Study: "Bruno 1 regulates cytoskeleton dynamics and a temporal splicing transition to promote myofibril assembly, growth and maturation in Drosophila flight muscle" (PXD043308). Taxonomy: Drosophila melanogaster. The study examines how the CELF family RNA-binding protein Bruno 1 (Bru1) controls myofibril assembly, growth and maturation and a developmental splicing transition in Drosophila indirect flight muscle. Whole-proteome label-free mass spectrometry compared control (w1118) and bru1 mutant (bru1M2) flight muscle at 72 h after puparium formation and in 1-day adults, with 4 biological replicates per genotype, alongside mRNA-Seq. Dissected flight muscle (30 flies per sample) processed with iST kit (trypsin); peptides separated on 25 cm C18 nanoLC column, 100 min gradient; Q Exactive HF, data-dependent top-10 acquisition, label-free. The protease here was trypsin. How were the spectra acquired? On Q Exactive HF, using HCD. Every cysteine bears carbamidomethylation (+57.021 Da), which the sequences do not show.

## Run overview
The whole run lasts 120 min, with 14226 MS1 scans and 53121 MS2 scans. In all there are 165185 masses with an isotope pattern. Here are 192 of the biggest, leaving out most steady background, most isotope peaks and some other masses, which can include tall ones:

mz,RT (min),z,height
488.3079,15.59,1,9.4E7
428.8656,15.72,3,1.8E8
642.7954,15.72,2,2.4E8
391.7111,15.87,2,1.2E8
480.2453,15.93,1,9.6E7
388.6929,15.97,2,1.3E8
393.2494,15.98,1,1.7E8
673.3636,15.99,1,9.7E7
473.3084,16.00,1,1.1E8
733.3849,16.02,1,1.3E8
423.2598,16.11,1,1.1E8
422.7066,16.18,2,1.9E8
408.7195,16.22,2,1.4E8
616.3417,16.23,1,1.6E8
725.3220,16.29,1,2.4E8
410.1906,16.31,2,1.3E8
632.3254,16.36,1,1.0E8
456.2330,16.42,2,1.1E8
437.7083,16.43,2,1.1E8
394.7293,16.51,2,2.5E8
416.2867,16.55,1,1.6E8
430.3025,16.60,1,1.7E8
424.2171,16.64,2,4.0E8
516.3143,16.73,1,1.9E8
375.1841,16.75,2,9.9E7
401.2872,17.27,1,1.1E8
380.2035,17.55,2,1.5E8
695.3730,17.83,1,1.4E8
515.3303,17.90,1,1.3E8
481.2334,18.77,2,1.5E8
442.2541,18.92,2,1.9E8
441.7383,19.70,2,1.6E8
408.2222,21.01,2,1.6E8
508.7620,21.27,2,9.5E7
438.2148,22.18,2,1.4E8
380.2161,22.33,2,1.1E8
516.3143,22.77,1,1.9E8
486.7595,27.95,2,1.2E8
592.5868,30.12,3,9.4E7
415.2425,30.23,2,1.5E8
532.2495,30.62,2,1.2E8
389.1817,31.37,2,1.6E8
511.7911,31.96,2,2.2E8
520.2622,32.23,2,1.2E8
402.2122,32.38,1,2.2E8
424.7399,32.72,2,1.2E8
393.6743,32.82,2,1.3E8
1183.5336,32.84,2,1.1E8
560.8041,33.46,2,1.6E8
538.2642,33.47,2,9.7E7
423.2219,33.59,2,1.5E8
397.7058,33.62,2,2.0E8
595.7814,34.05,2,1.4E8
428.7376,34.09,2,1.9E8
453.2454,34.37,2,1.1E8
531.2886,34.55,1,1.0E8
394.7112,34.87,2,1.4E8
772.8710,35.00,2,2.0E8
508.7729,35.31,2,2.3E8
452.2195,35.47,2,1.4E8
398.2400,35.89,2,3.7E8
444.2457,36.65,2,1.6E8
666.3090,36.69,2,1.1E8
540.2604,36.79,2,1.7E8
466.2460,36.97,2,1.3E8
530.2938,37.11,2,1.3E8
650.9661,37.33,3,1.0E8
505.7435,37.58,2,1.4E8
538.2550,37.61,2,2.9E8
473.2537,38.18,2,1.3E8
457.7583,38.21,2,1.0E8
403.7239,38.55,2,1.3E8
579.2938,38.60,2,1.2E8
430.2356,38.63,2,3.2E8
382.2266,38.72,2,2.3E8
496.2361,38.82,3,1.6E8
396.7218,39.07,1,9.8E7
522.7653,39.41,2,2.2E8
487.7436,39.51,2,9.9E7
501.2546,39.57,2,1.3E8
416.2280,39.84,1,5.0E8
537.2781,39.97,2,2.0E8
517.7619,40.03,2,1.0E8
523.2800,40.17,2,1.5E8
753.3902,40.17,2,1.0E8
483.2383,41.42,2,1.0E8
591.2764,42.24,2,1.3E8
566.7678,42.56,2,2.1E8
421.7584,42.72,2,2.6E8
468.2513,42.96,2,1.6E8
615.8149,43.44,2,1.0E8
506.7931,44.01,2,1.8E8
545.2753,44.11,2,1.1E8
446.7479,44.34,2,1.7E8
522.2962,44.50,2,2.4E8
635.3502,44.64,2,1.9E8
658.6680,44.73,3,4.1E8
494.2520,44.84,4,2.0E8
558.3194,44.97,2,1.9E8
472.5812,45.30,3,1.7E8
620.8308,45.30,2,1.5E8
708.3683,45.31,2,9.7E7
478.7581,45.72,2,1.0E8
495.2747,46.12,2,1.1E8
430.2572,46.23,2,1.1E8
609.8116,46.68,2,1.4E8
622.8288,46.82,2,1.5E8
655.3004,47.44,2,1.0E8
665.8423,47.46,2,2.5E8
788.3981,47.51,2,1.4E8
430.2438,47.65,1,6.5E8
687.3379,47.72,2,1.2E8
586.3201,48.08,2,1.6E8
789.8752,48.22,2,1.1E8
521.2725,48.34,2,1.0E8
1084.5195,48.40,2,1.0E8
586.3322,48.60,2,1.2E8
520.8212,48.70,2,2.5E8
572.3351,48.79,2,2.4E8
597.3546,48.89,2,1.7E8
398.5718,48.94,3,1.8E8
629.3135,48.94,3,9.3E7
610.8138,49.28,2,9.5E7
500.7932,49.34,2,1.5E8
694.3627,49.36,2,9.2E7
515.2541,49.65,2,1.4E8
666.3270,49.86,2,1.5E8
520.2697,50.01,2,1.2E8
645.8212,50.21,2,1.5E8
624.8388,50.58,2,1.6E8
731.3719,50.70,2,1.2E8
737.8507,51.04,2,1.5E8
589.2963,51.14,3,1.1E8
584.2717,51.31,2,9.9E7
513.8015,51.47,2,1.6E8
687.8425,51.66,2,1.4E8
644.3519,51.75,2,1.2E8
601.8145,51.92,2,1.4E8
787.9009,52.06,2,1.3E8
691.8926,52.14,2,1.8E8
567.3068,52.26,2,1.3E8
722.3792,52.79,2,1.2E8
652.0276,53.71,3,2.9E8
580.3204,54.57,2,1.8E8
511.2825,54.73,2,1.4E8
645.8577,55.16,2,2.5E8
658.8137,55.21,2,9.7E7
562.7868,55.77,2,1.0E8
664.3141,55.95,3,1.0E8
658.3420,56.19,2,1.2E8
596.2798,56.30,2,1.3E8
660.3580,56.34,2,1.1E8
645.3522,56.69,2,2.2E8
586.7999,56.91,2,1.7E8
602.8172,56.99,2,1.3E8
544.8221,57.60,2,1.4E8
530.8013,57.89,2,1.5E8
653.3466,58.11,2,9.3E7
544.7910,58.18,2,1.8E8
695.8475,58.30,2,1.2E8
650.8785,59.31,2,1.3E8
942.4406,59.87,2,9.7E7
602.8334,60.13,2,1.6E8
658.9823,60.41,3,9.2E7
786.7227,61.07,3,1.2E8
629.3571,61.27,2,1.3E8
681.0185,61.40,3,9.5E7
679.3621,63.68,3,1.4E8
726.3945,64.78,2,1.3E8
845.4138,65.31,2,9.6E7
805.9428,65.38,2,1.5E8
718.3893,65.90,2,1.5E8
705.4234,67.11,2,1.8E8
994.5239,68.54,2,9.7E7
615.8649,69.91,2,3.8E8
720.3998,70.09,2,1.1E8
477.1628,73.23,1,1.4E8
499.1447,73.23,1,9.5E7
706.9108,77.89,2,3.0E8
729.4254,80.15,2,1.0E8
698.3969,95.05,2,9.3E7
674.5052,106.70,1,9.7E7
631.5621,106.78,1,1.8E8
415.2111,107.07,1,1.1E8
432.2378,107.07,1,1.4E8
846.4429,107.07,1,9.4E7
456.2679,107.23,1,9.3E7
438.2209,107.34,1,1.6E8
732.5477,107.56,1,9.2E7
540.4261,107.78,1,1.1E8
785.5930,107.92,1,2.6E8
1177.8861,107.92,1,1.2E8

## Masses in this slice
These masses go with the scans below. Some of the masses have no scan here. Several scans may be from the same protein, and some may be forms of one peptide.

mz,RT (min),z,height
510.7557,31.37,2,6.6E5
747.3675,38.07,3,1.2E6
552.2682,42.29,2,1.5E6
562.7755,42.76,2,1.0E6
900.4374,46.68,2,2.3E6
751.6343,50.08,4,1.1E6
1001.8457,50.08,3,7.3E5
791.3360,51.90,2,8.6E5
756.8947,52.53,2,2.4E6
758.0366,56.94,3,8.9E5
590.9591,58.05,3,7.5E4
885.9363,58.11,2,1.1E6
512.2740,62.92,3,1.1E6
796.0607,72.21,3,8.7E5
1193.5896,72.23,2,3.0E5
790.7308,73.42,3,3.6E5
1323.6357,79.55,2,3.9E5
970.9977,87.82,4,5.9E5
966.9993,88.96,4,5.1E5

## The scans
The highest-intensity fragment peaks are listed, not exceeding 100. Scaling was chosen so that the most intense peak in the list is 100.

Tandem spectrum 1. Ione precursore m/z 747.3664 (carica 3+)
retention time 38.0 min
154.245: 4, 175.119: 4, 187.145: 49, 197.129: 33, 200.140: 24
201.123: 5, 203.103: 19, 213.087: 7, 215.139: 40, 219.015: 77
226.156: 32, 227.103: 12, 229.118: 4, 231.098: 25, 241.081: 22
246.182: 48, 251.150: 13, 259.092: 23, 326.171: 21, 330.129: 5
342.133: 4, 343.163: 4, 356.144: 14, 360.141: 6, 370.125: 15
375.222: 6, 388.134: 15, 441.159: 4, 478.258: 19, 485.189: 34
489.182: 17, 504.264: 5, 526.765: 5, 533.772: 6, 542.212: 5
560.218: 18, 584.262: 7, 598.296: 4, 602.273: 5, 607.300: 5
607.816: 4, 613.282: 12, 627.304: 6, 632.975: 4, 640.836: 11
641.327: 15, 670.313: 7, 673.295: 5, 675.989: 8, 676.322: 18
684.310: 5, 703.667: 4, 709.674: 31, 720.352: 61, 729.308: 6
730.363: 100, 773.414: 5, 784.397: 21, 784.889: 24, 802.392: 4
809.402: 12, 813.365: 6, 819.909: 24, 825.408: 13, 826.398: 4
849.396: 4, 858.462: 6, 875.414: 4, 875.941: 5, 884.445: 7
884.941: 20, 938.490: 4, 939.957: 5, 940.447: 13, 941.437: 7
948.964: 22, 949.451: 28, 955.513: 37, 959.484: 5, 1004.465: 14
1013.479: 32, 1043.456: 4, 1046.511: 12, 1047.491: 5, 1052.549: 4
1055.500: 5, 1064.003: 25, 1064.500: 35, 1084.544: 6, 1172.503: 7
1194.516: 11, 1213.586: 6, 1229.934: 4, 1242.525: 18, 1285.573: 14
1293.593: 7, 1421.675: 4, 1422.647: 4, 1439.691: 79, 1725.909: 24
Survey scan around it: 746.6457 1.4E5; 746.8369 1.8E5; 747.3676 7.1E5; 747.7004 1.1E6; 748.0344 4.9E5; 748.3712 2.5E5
Leading candidate: ITEEEAKPEEEPKPEEEVK
Confidence: 99%
From: LP10131p (Dmel\CG12009, Q9VZR6)
Interpreted peaks:
187.145  a2
197.129  b2-H2O
200.140  AK internal
201.123  EV-CO internal
203.103  TE-CO internal
213.087  TE-H2O internal
215.139  b2
226.156  KP internal
227.103  PE internal
229.118  EV internal
231.098  TE internal
241.081  EE-H2O internal
246.182  y2
259.092  EE internal
326.171  b3-H2O
330.129  EEA internal
342.133  TEE-H2O internal
356.144  PEE internal
360.141  TEE internal
370.125  EEE-H2O internal
375.222  y3
388.134  EEE internal
478.258  y8(2+)
485.189  PEEE internal
489.182  TEEE internal
504.264  y4
533.772  y9-H2O(2+)
584.262  b5-H2O
598.296  y10-H2O(2+)
602.273  b5
607.300  y10(2+)
632.975  y16(3+)
673.295  b6
675.989  y17(3+)
676.322  y17(3+) 13C
709.674  y18(3+)
720.352  y12(2+)
730.363  y6
784.397  y13(2+)
819.909  y14(2+)
858.462  y7
875.414  y15-H2O(2+)
884.445  y15(2+)
938.490  y8-NH3
939.957  y16-H2O(2+)
940.447  y16-NH3(2+)
948.964  y16(2+)
955.513  y8
1004.465  y17-H2O(2+)
1013.479  y17(2+)
1047.491  b18(2+)
1055.500  y18-NH3(2+)
1064.003  y18(2+)
1064.500  y18(2+) 13C
1084.544  y9
1213.586  y10
1285.573  b11
1421.675  y12-H2O
1422.647  y12-NH3
1439.691  y12

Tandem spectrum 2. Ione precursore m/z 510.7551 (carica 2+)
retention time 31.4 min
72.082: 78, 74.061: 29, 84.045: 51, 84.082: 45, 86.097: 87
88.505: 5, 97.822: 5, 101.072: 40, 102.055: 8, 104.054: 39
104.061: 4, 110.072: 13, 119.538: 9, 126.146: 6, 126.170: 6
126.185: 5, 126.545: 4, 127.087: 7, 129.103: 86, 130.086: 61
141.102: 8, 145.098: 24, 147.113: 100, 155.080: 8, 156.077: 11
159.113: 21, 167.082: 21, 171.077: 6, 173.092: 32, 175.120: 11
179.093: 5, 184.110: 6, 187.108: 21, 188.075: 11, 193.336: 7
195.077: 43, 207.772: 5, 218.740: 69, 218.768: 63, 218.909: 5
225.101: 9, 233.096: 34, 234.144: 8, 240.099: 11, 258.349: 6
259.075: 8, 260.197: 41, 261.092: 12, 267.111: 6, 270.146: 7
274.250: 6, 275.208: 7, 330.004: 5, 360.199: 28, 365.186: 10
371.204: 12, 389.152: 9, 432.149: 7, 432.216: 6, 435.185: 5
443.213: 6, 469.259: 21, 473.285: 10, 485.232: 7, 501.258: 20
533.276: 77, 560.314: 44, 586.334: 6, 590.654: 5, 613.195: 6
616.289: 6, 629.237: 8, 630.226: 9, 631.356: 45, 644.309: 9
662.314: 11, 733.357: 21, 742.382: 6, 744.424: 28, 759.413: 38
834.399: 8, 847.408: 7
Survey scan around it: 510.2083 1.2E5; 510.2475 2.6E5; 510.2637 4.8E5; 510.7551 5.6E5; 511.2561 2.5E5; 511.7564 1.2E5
Leading candidate: VSTAEPAMSK
Confidence: 99%
From: LP10131p (Dmel\CG12009, Q9VZR6)
Interpreted peaks:
72.082  Imm-V
74.061  Imm-T
84.045  Imm-E-H2O
84.082  Imm-K-NH3
102.055  Imm-E
104.054  Imm-M
129.103  y1-H2O
130.086  y1-NH3
147.113  y1
159.113  a2
187.108  b2
234.144  y2
270.146  b3-H2O
365.186  y3
533.276  y5
644.309  y6-H2O
662.314  y6
733.357  y7
834.399  y8

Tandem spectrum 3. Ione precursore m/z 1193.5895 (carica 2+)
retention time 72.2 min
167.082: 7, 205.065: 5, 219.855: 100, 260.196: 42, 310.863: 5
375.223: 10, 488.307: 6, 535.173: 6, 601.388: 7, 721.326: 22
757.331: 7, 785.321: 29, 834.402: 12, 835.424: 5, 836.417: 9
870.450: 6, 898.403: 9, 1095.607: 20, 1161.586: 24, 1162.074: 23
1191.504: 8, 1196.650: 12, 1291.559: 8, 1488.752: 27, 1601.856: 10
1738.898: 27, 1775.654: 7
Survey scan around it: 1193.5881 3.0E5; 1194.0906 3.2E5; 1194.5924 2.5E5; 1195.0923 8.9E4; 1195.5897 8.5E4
Leading candidate: M[Oxidation]GENSIHIYETPSFYLLDLK
Confidence: 99%
From: Eukaryotic translation initiation factor 3 subunit B (eIF3b, Q0E940)
Interpreted peaks:
205.065  b2
260.196  y2
375.223  y3
488.307  y4
535.173  b5
601.388  y5
721.326  b7-CH4SO
757.331  a7
785.321  b7
834.402  b8-CH4SO
898.403  b8
1095.607  y9
1161.586  precursor-CH4SO(2+)
1196.650  y10
1291.559  b11
1488.752  y12
1601.856  y13
1738.898  y14

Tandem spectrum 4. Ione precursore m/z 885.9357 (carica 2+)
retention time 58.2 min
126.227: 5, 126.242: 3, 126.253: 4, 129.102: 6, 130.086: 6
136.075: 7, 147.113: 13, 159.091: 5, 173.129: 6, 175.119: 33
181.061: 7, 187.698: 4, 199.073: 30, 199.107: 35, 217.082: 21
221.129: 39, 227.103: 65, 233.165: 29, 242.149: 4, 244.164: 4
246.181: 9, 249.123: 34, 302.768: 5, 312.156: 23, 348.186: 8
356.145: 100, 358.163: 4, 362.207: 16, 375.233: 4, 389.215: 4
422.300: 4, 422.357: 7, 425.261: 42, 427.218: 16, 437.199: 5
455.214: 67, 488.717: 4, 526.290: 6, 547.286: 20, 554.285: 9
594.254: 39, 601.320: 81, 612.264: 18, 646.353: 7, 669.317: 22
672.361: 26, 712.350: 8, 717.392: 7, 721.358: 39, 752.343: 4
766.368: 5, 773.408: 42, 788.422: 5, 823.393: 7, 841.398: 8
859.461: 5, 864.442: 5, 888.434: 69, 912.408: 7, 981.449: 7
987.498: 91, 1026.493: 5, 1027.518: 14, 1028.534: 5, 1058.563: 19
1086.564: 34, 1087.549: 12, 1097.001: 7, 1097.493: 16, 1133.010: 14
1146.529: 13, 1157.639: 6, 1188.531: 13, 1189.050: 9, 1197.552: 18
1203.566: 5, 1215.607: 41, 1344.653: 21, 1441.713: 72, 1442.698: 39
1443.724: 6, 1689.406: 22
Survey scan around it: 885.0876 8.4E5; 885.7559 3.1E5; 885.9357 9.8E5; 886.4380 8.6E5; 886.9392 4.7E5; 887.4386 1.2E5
Leading candidate: ESIPEEVVDTAPEEVK
Confidence: 99%
From: LP10131p (Dmel\CG12009, Q9VZR6)
Interpreted peaks:
129.102  y1-H2O
130.086  y1-NH3
147.113  y1
199.073  b2-H2O
199.107  PE-CO internal
217.082  b2
227.103  PE internal
246.181  y2
312.156  b3-H2O
356.145  PEE internal
358.163  EEV internal
427.218  b4
455.214  PEEV internal
554.285  PEEVV internal
601.320  y5
672.361  y6
712.350  y13-H2O(2+)
721.358  y13(2+)
766.368  b7-H2O
773.408  y7
888.434  y8
987.498  y9
1086.564  y10
1215.607  y11
1344.653  y12
1441.713  y13

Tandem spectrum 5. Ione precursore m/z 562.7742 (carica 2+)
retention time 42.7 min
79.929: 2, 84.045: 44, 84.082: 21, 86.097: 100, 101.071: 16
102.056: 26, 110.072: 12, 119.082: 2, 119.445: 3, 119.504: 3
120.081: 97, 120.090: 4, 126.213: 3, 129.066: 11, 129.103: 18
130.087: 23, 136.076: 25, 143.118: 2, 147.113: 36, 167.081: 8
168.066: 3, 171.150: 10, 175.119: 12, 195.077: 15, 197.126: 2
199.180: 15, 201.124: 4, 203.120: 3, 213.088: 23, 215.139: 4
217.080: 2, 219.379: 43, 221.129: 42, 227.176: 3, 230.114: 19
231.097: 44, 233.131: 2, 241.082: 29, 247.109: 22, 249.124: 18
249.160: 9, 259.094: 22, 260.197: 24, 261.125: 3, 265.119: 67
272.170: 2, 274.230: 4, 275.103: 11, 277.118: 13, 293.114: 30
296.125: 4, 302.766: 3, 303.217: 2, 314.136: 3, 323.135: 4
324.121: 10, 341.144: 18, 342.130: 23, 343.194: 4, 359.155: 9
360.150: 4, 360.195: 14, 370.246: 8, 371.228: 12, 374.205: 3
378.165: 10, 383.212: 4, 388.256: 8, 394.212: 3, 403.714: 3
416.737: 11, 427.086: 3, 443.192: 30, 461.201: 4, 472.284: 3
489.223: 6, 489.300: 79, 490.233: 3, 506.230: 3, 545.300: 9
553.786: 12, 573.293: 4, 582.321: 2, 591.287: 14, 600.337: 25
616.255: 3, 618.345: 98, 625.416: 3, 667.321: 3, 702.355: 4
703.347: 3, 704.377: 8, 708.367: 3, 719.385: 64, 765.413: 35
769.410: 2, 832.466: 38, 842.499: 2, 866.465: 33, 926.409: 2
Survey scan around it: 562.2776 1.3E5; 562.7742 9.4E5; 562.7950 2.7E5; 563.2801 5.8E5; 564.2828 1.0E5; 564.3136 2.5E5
Leading candidate: EETFETQIK
Confidence: 90%
From: Tropomyosin 1 (Tm1, Q6LEH1)
Interpreted peaks:
84.045  Imm-E-H2O
84.082  Imm-K-NH3
86.097  Imm-L/I
101.071  Imm-Q
102.056  a1
120.081  Imm-F
129.103  y1-H2O
130.087  y1-NH3
147.113  y1
221.129  TF-CO internal
230.114  TQ internal
231.097  a2
241.082  b2-H2O
249.124  TF internal
259.094  b2
260.197  y2
277.118  FE internal
341.144  ETQ-H2O internal
342.130  b3-H2O
359.155  ETQ internal
370.246  y3-H2O
371.228  y3-NH3
374.205  y6-H2O(2+)
378.165  ETF internal
383.212  y6(2+)
388.256  y3
472.284  y4-NH3
489.300  y4
600.337  y5-H2O
618.345  y5
765.413  y6
866.465  y7

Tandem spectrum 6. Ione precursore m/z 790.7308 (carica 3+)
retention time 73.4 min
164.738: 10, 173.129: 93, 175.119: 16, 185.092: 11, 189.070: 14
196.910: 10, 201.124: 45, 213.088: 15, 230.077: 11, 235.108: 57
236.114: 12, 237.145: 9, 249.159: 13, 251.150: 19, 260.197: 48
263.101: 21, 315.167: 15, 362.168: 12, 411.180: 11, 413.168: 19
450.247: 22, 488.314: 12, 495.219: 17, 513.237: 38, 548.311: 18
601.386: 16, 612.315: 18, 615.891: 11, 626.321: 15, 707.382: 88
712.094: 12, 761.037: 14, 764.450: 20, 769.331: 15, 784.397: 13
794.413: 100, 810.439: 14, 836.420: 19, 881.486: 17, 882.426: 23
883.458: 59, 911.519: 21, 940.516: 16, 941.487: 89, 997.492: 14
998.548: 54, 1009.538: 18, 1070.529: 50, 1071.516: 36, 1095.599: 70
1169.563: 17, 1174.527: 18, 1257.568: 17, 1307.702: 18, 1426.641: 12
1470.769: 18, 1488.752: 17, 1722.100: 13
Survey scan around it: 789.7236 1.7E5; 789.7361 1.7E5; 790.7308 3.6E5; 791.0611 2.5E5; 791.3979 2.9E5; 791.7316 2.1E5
Relative to scan 3, this peptide measures about 15.99 Da lighter. The peaks in common include scan 3's y2, y4, y5, y9 and y12. Moved by the same mass: that scan's b2 to 189.070, b7 to 769.331, b8 to 882.426.
Leading candidate: MGENSIHIYETPSFYLLDLK
Confidence: 99%
From: Eukaryotic translation initiation factor 3 subunit B (eIF3b, Q0E940)
Interpreted peaks:
189.070  b2
260.197  y2
315.167  NSI internal
488.314  y4
548.311  y9(2+)
601.386  y5
764.450  y6
769.331  b7
882.426  b8
911.519  y7
998.548  y8
1095.599  y9
1174.527  b10
1257.568  b11-H2O
1307.702  y11-H2O
1470.769  y12-H2O
1488.752  y12
Apparently also in the isolation window: DFVLHTAVNDGQEFSGSIFQR, charge 3, m/z 789.71; its peaks: y1 175.119, b2 263.101, b3 362.168, y3 450.247, b5 612.315, y6 707.382, b7 784.397, y7 794.413, y8 941.487, y9 1070.529, b11 1169.563

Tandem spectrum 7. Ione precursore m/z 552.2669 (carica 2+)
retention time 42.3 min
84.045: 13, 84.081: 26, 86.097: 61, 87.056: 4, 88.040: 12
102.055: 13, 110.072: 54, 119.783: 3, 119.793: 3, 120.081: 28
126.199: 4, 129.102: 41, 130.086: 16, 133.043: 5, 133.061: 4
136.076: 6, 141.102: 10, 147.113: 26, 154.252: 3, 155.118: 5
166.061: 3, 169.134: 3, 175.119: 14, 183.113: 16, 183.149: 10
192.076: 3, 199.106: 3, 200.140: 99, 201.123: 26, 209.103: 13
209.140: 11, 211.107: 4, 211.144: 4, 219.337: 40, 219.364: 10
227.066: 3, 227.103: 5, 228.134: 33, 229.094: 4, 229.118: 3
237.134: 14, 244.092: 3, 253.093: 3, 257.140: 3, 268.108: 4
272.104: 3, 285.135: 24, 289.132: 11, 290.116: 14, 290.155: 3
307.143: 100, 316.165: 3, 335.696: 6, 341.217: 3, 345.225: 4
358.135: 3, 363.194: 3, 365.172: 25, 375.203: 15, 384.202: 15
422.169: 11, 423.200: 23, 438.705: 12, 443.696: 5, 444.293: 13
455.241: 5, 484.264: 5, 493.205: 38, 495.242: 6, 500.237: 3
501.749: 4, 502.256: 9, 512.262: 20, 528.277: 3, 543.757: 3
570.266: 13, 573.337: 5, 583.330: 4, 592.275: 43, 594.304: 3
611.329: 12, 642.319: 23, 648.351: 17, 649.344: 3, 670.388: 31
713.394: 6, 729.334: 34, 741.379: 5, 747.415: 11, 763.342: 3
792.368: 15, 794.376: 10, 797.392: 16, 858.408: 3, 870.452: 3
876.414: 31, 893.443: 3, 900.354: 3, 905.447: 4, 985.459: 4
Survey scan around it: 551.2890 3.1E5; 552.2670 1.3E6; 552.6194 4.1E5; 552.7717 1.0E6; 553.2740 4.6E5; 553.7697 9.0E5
Leading candidate: NLFHVADCK
Confidence: 99%
From: Eukaryotic translation initiation factor 3 subunit B (eIF3b, Q0E940)
Interpreted peaks:
84.081  Imm-K-NH3
86.097  Imm-L/I
87.056  a1
88.040  Imm-D
110.072  Imm-H
120.081  Imm-F
129.102  y1-H2O
130.086  y1-NH3
133.043  Imm-C(cam)
147.113  y1
200.140  a2
209.140  HV-CO internal
211.107  b2-NH3
228.134  b2
237.134  HV internal
257.140  FH-CO internal
285.135  FH internal
289.132  y2-H2O
290.116  y2-NH3
307.143  y2
365.172  y6(2+)
375.203  b3
384.202  FHV internal
422.169  y3
423.200  HVAD internal
438.705  y7(2+)
455.241  FHVA internal
484.264  a4
493.205  y4
495.242  y8(2+)
512.262  b4
543.757  precursor-NH3(2+)
583.330  a5
592.275  y5
594.304  b5-NH3
611.329  b5
729.334  y6
797.392  b7
Apparently also in the isolation window: IREENVEDPEVVAR, charge 3, m/z 552.28; its peaks: y1 175.119, y3 345.225, y4 444.293, b4 528.277, y5 573.337, b5 642.319, y6 670.388, b8 985.459

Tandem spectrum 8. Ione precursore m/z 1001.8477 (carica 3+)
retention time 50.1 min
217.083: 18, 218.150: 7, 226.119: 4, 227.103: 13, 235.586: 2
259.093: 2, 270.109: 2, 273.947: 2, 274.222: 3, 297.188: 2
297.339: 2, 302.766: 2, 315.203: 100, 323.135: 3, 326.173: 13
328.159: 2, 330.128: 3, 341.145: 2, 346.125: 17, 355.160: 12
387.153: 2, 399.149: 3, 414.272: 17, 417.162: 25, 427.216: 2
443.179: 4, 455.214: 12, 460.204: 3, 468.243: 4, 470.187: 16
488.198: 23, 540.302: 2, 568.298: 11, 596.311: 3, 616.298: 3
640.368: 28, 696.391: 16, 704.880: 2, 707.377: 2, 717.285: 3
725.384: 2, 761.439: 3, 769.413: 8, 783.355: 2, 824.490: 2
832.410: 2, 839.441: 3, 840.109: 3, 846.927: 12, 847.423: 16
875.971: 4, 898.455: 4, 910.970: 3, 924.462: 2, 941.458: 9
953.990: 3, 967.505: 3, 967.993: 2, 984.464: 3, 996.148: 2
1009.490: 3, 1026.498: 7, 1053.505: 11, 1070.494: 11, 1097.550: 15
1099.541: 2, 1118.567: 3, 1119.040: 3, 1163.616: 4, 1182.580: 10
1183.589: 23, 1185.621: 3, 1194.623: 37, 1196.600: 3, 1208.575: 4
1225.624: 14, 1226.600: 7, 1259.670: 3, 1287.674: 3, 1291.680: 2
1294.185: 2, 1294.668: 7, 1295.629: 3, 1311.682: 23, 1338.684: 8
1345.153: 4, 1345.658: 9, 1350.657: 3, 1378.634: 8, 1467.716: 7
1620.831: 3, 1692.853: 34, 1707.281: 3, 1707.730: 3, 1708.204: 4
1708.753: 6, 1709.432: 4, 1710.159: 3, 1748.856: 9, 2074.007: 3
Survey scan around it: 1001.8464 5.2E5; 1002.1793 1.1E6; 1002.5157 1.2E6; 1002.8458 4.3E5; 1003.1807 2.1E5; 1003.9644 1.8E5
Leading candidate: SEEAAKPEVELKPQEIQAQEEPEVPAK
Confidence: 99%
From: LP10131p (Dmel\CG12009, Q9VZR6)
Interpreted peaks:
217.083  b2
218.150  y2
226.119  PQ internal
227.103  PE internal
259.093  EE internal
315.203  y3
326.173  PEV internal
330.128  EEA internal
346.125  b3
355.160  PQE internal
387.153  QEE internal
399.149  b4-H2O
414.272  y4
417.162  b4
455.214  PEVE internal
460.204  a5
468.243  PQEI internal
470.187  b5-H2O
488.198  b5
568.298  PEVEL internal
616.298  b6
640.368  y6
696.391  PEVELK internal
704.880  b13(2+)
769.413  y7
846.927  y15(2+)
847.423  y15(2+) 13C
898.455  y8
910.970  y16(2+)
941.458  b9
953.990  b17(2+)
967.505  y17(2+)
1009.490  y9-NH3
1026.498  y9
1070.494  b10
1097.550  y10
1182.580  b21(2+)
1183.589  b11
1185.621  y21-H2O(2+)
1194.623  y21(2+)
1208.575  y11-NH3
1225.624  y11
1294.185  y23(2+)
1294.668  b12-NH3
1295.629  b23(2+)
1311.682  b12
1338.684  y12
1345.153  b24(2+)
1345.658  b24(2+) 13C
1467.716  y13
1692.853  y15

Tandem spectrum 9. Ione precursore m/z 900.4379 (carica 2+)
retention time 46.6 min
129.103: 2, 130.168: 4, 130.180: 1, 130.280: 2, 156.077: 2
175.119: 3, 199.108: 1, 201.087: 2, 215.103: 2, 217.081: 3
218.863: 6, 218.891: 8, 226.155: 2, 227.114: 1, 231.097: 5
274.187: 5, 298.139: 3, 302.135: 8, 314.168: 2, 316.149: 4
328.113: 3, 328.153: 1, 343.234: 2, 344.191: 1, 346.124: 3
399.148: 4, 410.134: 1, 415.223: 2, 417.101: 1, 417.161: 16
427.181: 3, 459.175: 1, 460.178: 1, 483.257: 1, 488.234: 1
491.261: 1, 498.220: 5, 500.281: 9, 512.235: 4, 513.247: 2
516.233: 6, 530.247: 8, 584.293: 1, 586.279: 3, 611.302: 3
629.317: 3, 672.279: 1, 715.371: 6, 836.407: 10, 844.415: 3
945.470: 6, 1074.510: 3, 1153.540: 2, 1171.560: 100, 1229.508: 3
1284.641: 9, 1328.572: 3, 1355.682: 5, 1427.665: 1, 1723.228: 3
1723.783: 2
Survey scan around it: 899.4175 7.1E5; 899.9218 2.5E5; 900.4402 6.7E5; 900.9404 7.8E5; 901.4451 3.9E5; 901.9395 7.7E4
Leading candidate: VDTEALPETESQPEVR
Confidence: 99%
From: LP10131p (Dmel\CG12009, Q9VZR6)
Interpreted peaks:
175.119  y1
201.087  EA internal
215.103  b2
217.081  DT internal
231.097  TE internal
274.187  y2
298.139  b3-H2O
302.135  TEA internal
314.168  EAL internal
316.149  b3
328.113  DTE-H2O internal
346.124  DTE internal
417.161  DTEA internal
427.181  b4-H2O
483.257  y4-NH3
488.234  a5
498.220  b5-H2O
500.281  y4
516.233  b5
586.279  y10(2+)
611.302  b6-H2O
629.317  b6
715.371  y6
844.415  y7
945.470  y8
1074.510  y9
1153.540  y10-H2O
1171.560  y10
1284.641  y11
1355.682  y12

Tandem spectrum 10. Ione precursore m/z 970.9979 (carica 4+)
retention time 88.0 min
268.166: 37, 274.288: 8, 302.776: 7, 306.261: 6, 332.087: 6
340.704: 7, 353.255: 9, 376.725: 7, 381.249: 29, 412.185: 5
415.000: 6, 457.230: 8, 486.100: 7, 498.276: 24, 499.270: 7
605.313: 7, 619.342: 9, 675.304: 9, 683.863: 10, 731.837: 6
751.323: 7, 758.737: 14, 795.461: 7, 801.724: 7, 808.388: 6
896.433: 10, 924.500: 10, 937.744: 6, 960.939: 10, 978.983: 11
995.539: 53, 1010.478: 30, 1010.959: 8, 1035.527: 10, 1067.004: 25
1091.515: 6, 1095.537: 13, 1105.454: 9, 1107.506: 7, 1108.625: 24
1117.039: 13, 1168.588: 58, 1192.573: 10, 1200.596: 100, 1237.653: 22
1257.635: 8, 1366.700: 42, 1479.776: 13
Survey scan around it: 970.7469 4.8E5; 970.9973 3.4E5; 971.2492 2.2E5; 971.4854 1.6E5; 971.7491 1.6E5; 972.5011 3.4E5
Leading candidate: IEDVKPIEAIEEIPAVIVESLDQSRPQEM[Oxidation]QEEAK selected as M+2
Confidence: 90%
From: LP10131p (Dmel\CG12009, Q9VZR6)
Interpreted peaks:
268.166  PAV internal
381.249  IPAV internal
457.230  b4
498.276  b9(2+)
619.342  b11(2+)
683.863  b12(2+)
751.323  y6
795.461  b7
924.500  b8
960.939  y16(2+)
995.539  b9
1010.478  y17(2+)
1067.004  y18(2+)
1108.625  b10
1168.588  y21-CH4SO(2+)
1200.596  y21(2+)
1237.653  b11
1366.700  b12
1479.776  b13

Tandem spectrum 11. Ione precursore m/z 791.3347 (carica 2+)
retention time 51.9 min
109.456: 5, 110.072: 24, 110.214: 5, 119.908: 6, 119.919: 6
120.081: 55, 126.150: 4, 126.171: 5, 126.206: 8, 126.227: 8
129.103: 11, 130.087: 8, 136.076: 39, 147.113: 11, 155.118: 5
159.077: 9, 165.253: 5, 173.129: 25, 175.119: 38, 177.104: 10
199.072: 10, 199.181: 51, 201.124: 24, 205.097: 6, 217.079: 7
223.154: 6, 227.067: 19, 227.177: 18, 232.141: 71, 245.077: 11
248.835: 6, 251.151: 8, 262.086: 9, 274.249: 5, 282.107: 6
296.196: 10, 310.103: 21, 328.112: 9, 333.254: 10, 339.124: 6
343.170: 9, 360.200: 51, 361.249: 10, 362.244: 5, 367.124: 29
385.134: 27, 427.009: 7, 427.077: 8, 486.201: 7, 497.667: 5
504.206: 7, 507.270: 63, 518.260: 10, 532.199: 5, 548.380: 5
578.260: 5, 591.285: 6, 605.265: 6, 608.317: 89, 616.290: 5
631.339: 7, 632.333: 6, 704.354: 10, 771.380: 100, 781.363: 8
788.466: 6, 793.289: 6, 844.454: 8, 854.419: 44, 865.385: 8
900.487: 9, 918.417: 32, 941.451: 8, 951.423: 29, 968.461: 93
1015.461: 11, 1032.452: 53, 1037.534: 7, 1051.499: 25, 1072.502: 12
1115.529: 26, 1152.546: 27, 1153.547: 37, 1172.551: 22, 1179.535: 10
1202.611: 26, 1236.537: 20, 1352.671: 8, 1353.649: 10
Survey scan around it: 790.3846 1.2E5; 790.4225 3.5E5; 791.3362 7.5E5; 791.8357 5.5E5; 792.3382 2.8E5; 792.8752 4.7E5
Leading candidate: EDTGFNM[Oxidation]YTFQGR
Confidence: 99%
From: Eukaryotic translation initiation factor 3 subunit B (eIF3b, Q0E940)
Interpreted peaks:
120.081  Imm-F
136.076  Imm-Y
159.077  TG internal
175.119  y1
177.104  GF-CO internal
205.097  GF internal
227.067  b2-H2O
232.141  y2
245.077  b2
262.086  NM[Oxidation] internal
328.112  b3-H2O
343.170  y3-NH3
360.200  y3
385.134  b4-H2O
507.270  y4
591.285  y5-NH3
608.317  y5
771.380  y6
793.289  b7-H2O
854.419  y7-CH4SO
918.417  y7
968.461  y8-CH4SO
1032.452  y8
1115.529  y9-CH4SO
1172.551  y10-CH4SO
1179.535  y9

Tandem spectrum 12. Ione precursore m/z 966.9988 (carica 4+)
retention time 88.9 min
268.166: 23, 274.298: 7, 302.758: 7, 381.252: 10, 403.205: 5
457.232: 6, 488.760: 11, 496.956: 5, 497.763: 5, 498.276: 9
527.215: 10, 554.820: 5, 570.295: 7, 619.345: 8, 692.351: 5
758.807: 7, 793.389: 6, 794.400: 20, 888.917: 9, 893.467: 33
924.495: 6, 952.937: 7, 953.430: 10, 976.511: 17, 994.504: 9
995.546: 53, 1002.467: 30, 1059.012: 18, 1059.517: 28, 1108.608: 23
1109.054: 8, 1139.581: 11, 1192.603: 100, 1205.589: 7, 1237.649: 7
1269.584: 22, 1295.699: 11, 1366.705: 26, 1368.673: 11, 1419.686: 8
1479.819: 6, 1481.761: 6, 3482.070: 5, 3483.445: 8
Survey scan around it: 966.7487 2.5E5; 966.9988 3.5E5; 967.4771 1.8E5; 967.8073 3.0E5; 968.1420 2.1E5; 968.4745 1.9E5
Leading candidate: IEDVKPIEAIEEIPAVIVESLDQSRPQEMQEEAK selected as M+2
Confidence: 90%
From: LP10131p (Dmel\CG12009, Q9VZR6)
Interpreted peaks:
268.166  PAV internal
381.252  IPAV internal
457.232  b4
498.276  b9(2+)
554.820  b10(2+)
619.345  b11(2+)
924.495  b8
952.937  y16(2+)
953.430  y16(2+) 13C
995.546  b9
1002.467  y17(2+)
1059.012  y18(2+)
1059.517  y18(2+) 13C
1108.608  b10
1192.603  y21(2+)
1237.649  b11
1366.705  b12
1479.819  b13

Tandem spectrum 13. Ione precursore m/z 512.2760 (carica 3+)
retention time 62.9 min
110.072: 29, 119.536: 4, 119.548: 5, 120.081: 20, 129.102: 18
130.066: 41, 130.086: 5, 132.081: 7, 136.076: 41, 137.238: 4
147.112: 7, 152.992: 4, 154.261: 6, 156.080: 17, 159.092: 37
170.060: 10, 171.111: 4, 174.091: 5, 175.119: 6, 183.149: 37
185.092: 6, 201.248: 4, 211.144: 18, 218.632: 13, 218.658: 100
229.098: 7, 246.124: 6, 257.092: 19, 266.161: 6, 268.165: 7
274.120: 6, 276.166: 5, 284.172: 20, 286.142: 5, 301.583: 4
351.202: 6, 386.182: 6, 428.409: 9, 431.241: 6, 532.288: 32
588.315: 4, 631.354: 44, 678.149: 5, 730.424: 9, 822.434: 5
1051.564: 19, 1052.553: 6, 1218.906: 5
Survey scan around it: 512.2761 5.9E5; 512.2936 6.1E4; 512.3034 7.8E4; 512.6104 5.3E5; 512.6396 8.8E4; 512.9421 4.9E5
Leading candidate: WSPLGTYVVTFHK
Confidence: 99%
From: Eukaryotic translation initiation factor 3 subunit B (eIF3b, Q0E940)
Interpreted peaks:
110.072  Imm-H
120.081  Imm-F
129.102  y1-H2O
130.086  y1-NH3
136.076  Imm-Y
147.112  y1
159.092  Imm-W
171.111  LG internal
183.149  PL-CO internal
185.092  SP internal
211.144  PL internal
246.124  a2
266.161  y2-H2O
268.165  PLG internal
274.120  b2
284.172  y2
386.182  TFH internal
431.241  y3
532.288  y4
631.354  y5
730.424  y6
1051.564  y9

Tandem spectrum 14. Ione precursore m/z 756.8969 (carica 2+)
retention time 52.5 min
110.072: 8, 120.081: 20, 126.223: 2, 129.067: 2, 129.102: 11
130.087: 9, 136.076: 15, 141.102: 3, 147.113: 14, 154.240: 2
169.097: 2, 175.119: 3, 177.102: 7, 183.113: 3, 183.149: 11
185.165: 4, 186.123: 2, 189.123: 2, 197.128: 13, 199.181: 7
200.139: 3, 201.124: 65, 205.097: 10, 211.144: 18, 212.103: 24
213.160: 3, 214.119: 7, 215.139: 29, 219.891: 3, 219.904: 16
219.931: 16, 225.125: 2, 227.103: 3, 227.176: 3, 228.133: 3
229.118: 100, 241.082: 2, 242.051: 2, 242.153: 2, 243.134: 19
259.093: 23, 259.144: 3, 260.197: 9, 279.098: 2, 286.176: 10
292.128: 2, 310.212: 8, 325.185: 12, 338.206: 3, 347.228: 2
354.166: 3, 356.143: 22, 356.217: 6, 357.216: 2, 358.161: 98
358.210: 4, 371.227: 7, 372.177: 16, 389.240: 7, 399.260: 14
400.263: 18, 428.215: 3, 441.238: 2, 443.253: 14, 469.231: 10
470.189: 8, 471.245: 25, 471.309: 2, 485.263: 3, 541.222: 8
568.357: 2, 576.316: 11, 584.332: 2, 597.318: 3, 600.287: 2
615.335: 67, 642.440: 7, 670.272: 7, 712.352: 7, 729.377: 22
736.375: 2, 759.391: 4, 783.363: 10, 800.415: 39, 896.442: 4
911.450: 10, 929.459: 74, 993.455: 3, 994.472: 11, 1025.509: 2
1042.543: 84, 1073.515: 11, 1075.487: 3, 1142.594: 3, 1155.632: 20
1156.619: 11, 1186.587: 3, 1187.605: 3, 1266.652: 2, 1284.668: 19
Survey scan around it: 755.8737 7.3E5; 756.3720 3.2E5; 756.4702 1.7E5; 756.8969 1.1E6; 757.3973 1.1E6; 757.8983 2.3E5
Leading candidate: VEEIIEANPEEIK
Confidence: 99%
From: LP10131p (Dmel\CG12009, Q9VZR6)
Interpreted peaks:
129.102  y1-H2O
130.087  y1-NH3
147.113  y1
199.181  II-CO internal
201.124  a2
212.103  NP internal
215.139  EI-CO internal
225.125  EI-H2O internal
227.103  PE internal
227.176  II internal
229.118  b2
241.082  EE-H2O internal
243.134  EI internal
259.093  EE internal
260.197  y2
338.206  EII-H2O internal
354.166  EEI-H2O internal
356.143  PEE internal
356.217  EII internal
358.161  b3
371.227  y3-H2O
372.177  EEI internal
389.240  y3
428.215  IEAN internal
443.253  a4
469.231  PEEI internal
470.189  NPEE internal
471.245  b4
485.263  EEII internal
584.332  b5
615.335  y5
712.352  y6-NH3
729.377  y6
800.415  y7
911.450  y8-H2O
929.459  y8
1025.509  y9-NH3
1042.543  y9
1155.632  y10
1266.652  y11-H2O
1284.668  y11

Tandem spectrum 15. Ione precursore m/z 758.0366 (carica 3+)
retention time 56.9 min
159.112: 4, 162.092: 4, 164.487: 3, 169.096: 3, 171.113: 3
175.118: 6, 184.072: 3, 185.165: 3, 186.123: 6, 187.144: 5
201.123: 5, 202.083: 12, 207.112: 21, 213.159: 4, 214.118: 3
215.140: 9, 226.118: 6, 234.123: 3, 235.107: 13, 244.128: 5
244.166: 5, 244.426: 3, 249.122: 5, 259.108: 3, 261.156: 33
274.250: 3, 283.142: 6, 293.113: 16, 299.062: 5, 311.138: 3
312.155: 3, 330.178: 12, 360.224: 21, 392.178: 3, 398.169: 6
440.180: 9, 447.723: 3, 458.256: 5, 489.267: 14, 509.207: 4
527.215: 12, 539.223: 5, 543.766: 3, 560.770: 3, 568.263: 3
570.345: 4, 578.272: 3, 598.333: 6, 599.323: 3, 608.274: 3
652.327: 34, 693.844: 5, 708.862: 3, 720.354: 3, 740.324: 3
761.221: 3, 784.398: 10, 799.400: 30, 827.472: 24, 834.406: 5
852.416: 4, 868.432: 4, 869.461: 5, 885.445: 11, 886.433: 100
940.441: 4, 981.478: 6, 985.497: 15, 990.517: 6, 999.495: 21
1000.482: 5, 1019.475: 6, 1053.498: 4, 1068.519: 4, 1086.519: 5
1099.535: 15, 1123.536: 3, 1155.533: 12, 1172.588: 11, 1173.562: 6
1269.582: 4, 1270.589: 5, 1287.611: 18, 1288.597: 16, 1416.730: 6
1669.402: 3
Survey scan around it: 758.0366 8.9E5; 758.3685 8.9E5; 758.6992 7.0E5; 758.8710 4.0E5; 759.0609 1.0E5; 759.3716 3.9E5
Leading candidate: FSIIHGETNSSNVSFYEVNK
Confidence: 99%
From: Eukaryotic translation initiation factor 3 subunit B (eIF3b, Q0E940)
Interpreted peaks:
184.072  NS-H2O internal
186.123  NV-CO internal
201.123  SI internal
202.083  NS internal
207.112  a2
214.118  NV internal
235.107  b2
244.128  y2-NH3
261.156  y2
283.142  FY-CO internal
293.113  YE internal
311.138  FY internal
330.178  b3-H2O
360.224  y3
398.169  SFY internal
440.180  FYE internal
489.267  y4
527.215  SFYE internal
543.766  b10(2+)
578.272  b11-H2O(2+)
598.333  b5
652.327  y5
693.844  b13(2+)
784.398  b7
799.400  y6
868.432  y7-H2O
885.445  b8
886.433  y7
981.478  b9-H2O
985.497  y8
999.495  b9
1068.519  b10-H2O
1086.519  b10
1099.535  y9
1155.533  b11-H2O
1173.562  b11
1269.582  b12-H2O
1270.589  b12-NH3
1287.611  b12

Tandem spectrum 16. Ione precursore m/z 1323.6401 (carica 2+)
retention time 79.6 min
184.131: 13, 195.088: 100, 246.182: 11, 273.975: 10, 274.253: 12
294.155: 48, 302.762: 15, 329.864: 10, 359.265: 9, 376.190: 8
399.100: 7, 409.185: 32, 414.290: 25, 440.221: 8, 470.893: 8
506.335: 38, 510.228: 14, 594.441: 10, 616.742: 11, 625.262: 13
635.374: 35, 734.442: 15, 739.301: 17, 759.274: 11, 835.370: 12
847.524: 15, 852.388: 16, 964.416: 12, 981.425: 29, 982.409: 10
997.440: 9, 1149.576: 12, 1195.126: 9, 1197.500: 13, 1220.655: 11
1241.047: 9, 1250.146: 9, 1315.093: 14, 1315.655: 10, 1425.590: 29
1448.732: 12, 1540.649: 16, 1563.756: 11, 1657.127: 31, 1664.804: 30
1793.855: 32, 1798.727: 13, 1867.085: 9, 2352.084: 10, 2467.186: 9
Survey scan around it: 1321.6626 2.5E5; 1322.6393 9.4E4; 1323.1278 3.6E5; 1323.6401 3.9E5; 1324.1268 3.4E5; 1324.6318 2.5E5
Leading candidate: GHVDTDNLETDEVDEEIVEFLVK selected as M+1
Confidence: 90%
From: Eukaryotic translation initiation factor 3 subunit B (eIF3b, Q0E940)
Interpreted peaks:
195.088  b2
246.182  y2
294.155  b3
359.265  y3
409.185  b4
506.335  y4
510.228  b5
625.262  b6
635.374  y5
734.442  y6
739.301  b7
835.370  b8-NH3
847.524  y7
852.388  b8
964.416  b9-NH3
981.425  b9
997.440  b18-NH3(2+)
1197.500  b11
1220.655  y10
1241.047  b22-H2O(2+)
1425.590  b13
1448.732  y12
1540.649  b14
1563.756  y13
1664.804  y14
1793.855  y15
1798.727  b16
2352.084  y20

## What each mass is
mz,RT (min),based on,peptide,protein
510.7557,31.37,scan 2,VSTAEPAMSK,LP10131p (Q9VZR6)
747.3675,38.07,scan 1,ITEEEAKPEEEPKPEEEVK,LP10131p (Q9VZR6)
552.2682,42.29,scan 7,NLFHVADCK,eIF3b
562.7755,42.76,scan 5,EETFETQIK,Tm1
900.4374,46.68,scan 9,VDTEALPETESQPEVR,LP10131p (Q9VZR6)
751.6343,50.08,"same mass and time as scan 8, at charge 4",SEEAAKPEVELKPQEIQAQEEPEVPAK,LP10131p (Q9VZR6)
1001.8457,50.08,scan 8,SEEAAKPEVELKPQEIQAQEEPEVPAK,LP10131p (Q9VZR6)
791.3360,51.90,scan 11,EDTGFNM[Oxidation]YTFQGR,eIF3b
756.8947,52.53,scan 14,VEEIIEANPEEIK,LP10131p (Q9VZR6)
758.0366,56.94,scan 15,FSIIHGETNSSNVSFYEVNK,eIF3b
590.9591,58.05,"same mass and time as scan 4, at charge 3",ESIPEEVVDTAPEEVK,LP10131p (Q9VZR6)
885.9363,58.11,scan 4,ESIPEEVVDTAPEEVK,LP10131p (Q9VZR6)
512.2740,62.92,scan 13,WSPLGTYVVTFHK,eIF3b
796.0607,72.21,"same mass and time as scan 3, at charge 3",M[Oxidation]GENSIHIYETPSFYLLDLK,eIF3b
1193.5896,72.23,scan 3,M[Oxidation]GENSIHIYETPSFYLLDLK,eIF3b
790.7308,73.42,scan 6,MGENSIHIYETPSFYLLDLK,eIF3b
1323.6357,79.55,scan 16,GHVDTDNLETDEVDEEIVEFLVK selected as M+1,eIF3b
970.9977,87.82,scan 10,IEDVKPIEAIEEIPAVIVESLDQSRPQEM[Oxidation]QEEAK selected as M+2,LP10131p (Q9VZR6)
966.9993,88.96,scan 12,IEDVKPIEAIEEIPAVIVESLDQSRPQEMQEEAK selected as M+2,LP10131p (Q9VZR6)

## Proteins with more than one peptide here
- Scans 1, 2, 4, 8, 9, 10, 12 and 14: 7 peptides of LP10131p (Dmel\CG12009, Q9VZR6). These scans cover residues 380-432, 439-478, 695-710, 852-861 and 872-887 of its 905 residues.
- Scans 3, 6, 7, 11, 13, 15 and 16: 6 peptides of Eukaryotic translation initiation factor 3 subunit B (eIF3b, Q0E940). These scans cover residues 218-230, 313-332, 380-388, 459-478, 558-570 and 661-683 of its 690 residues.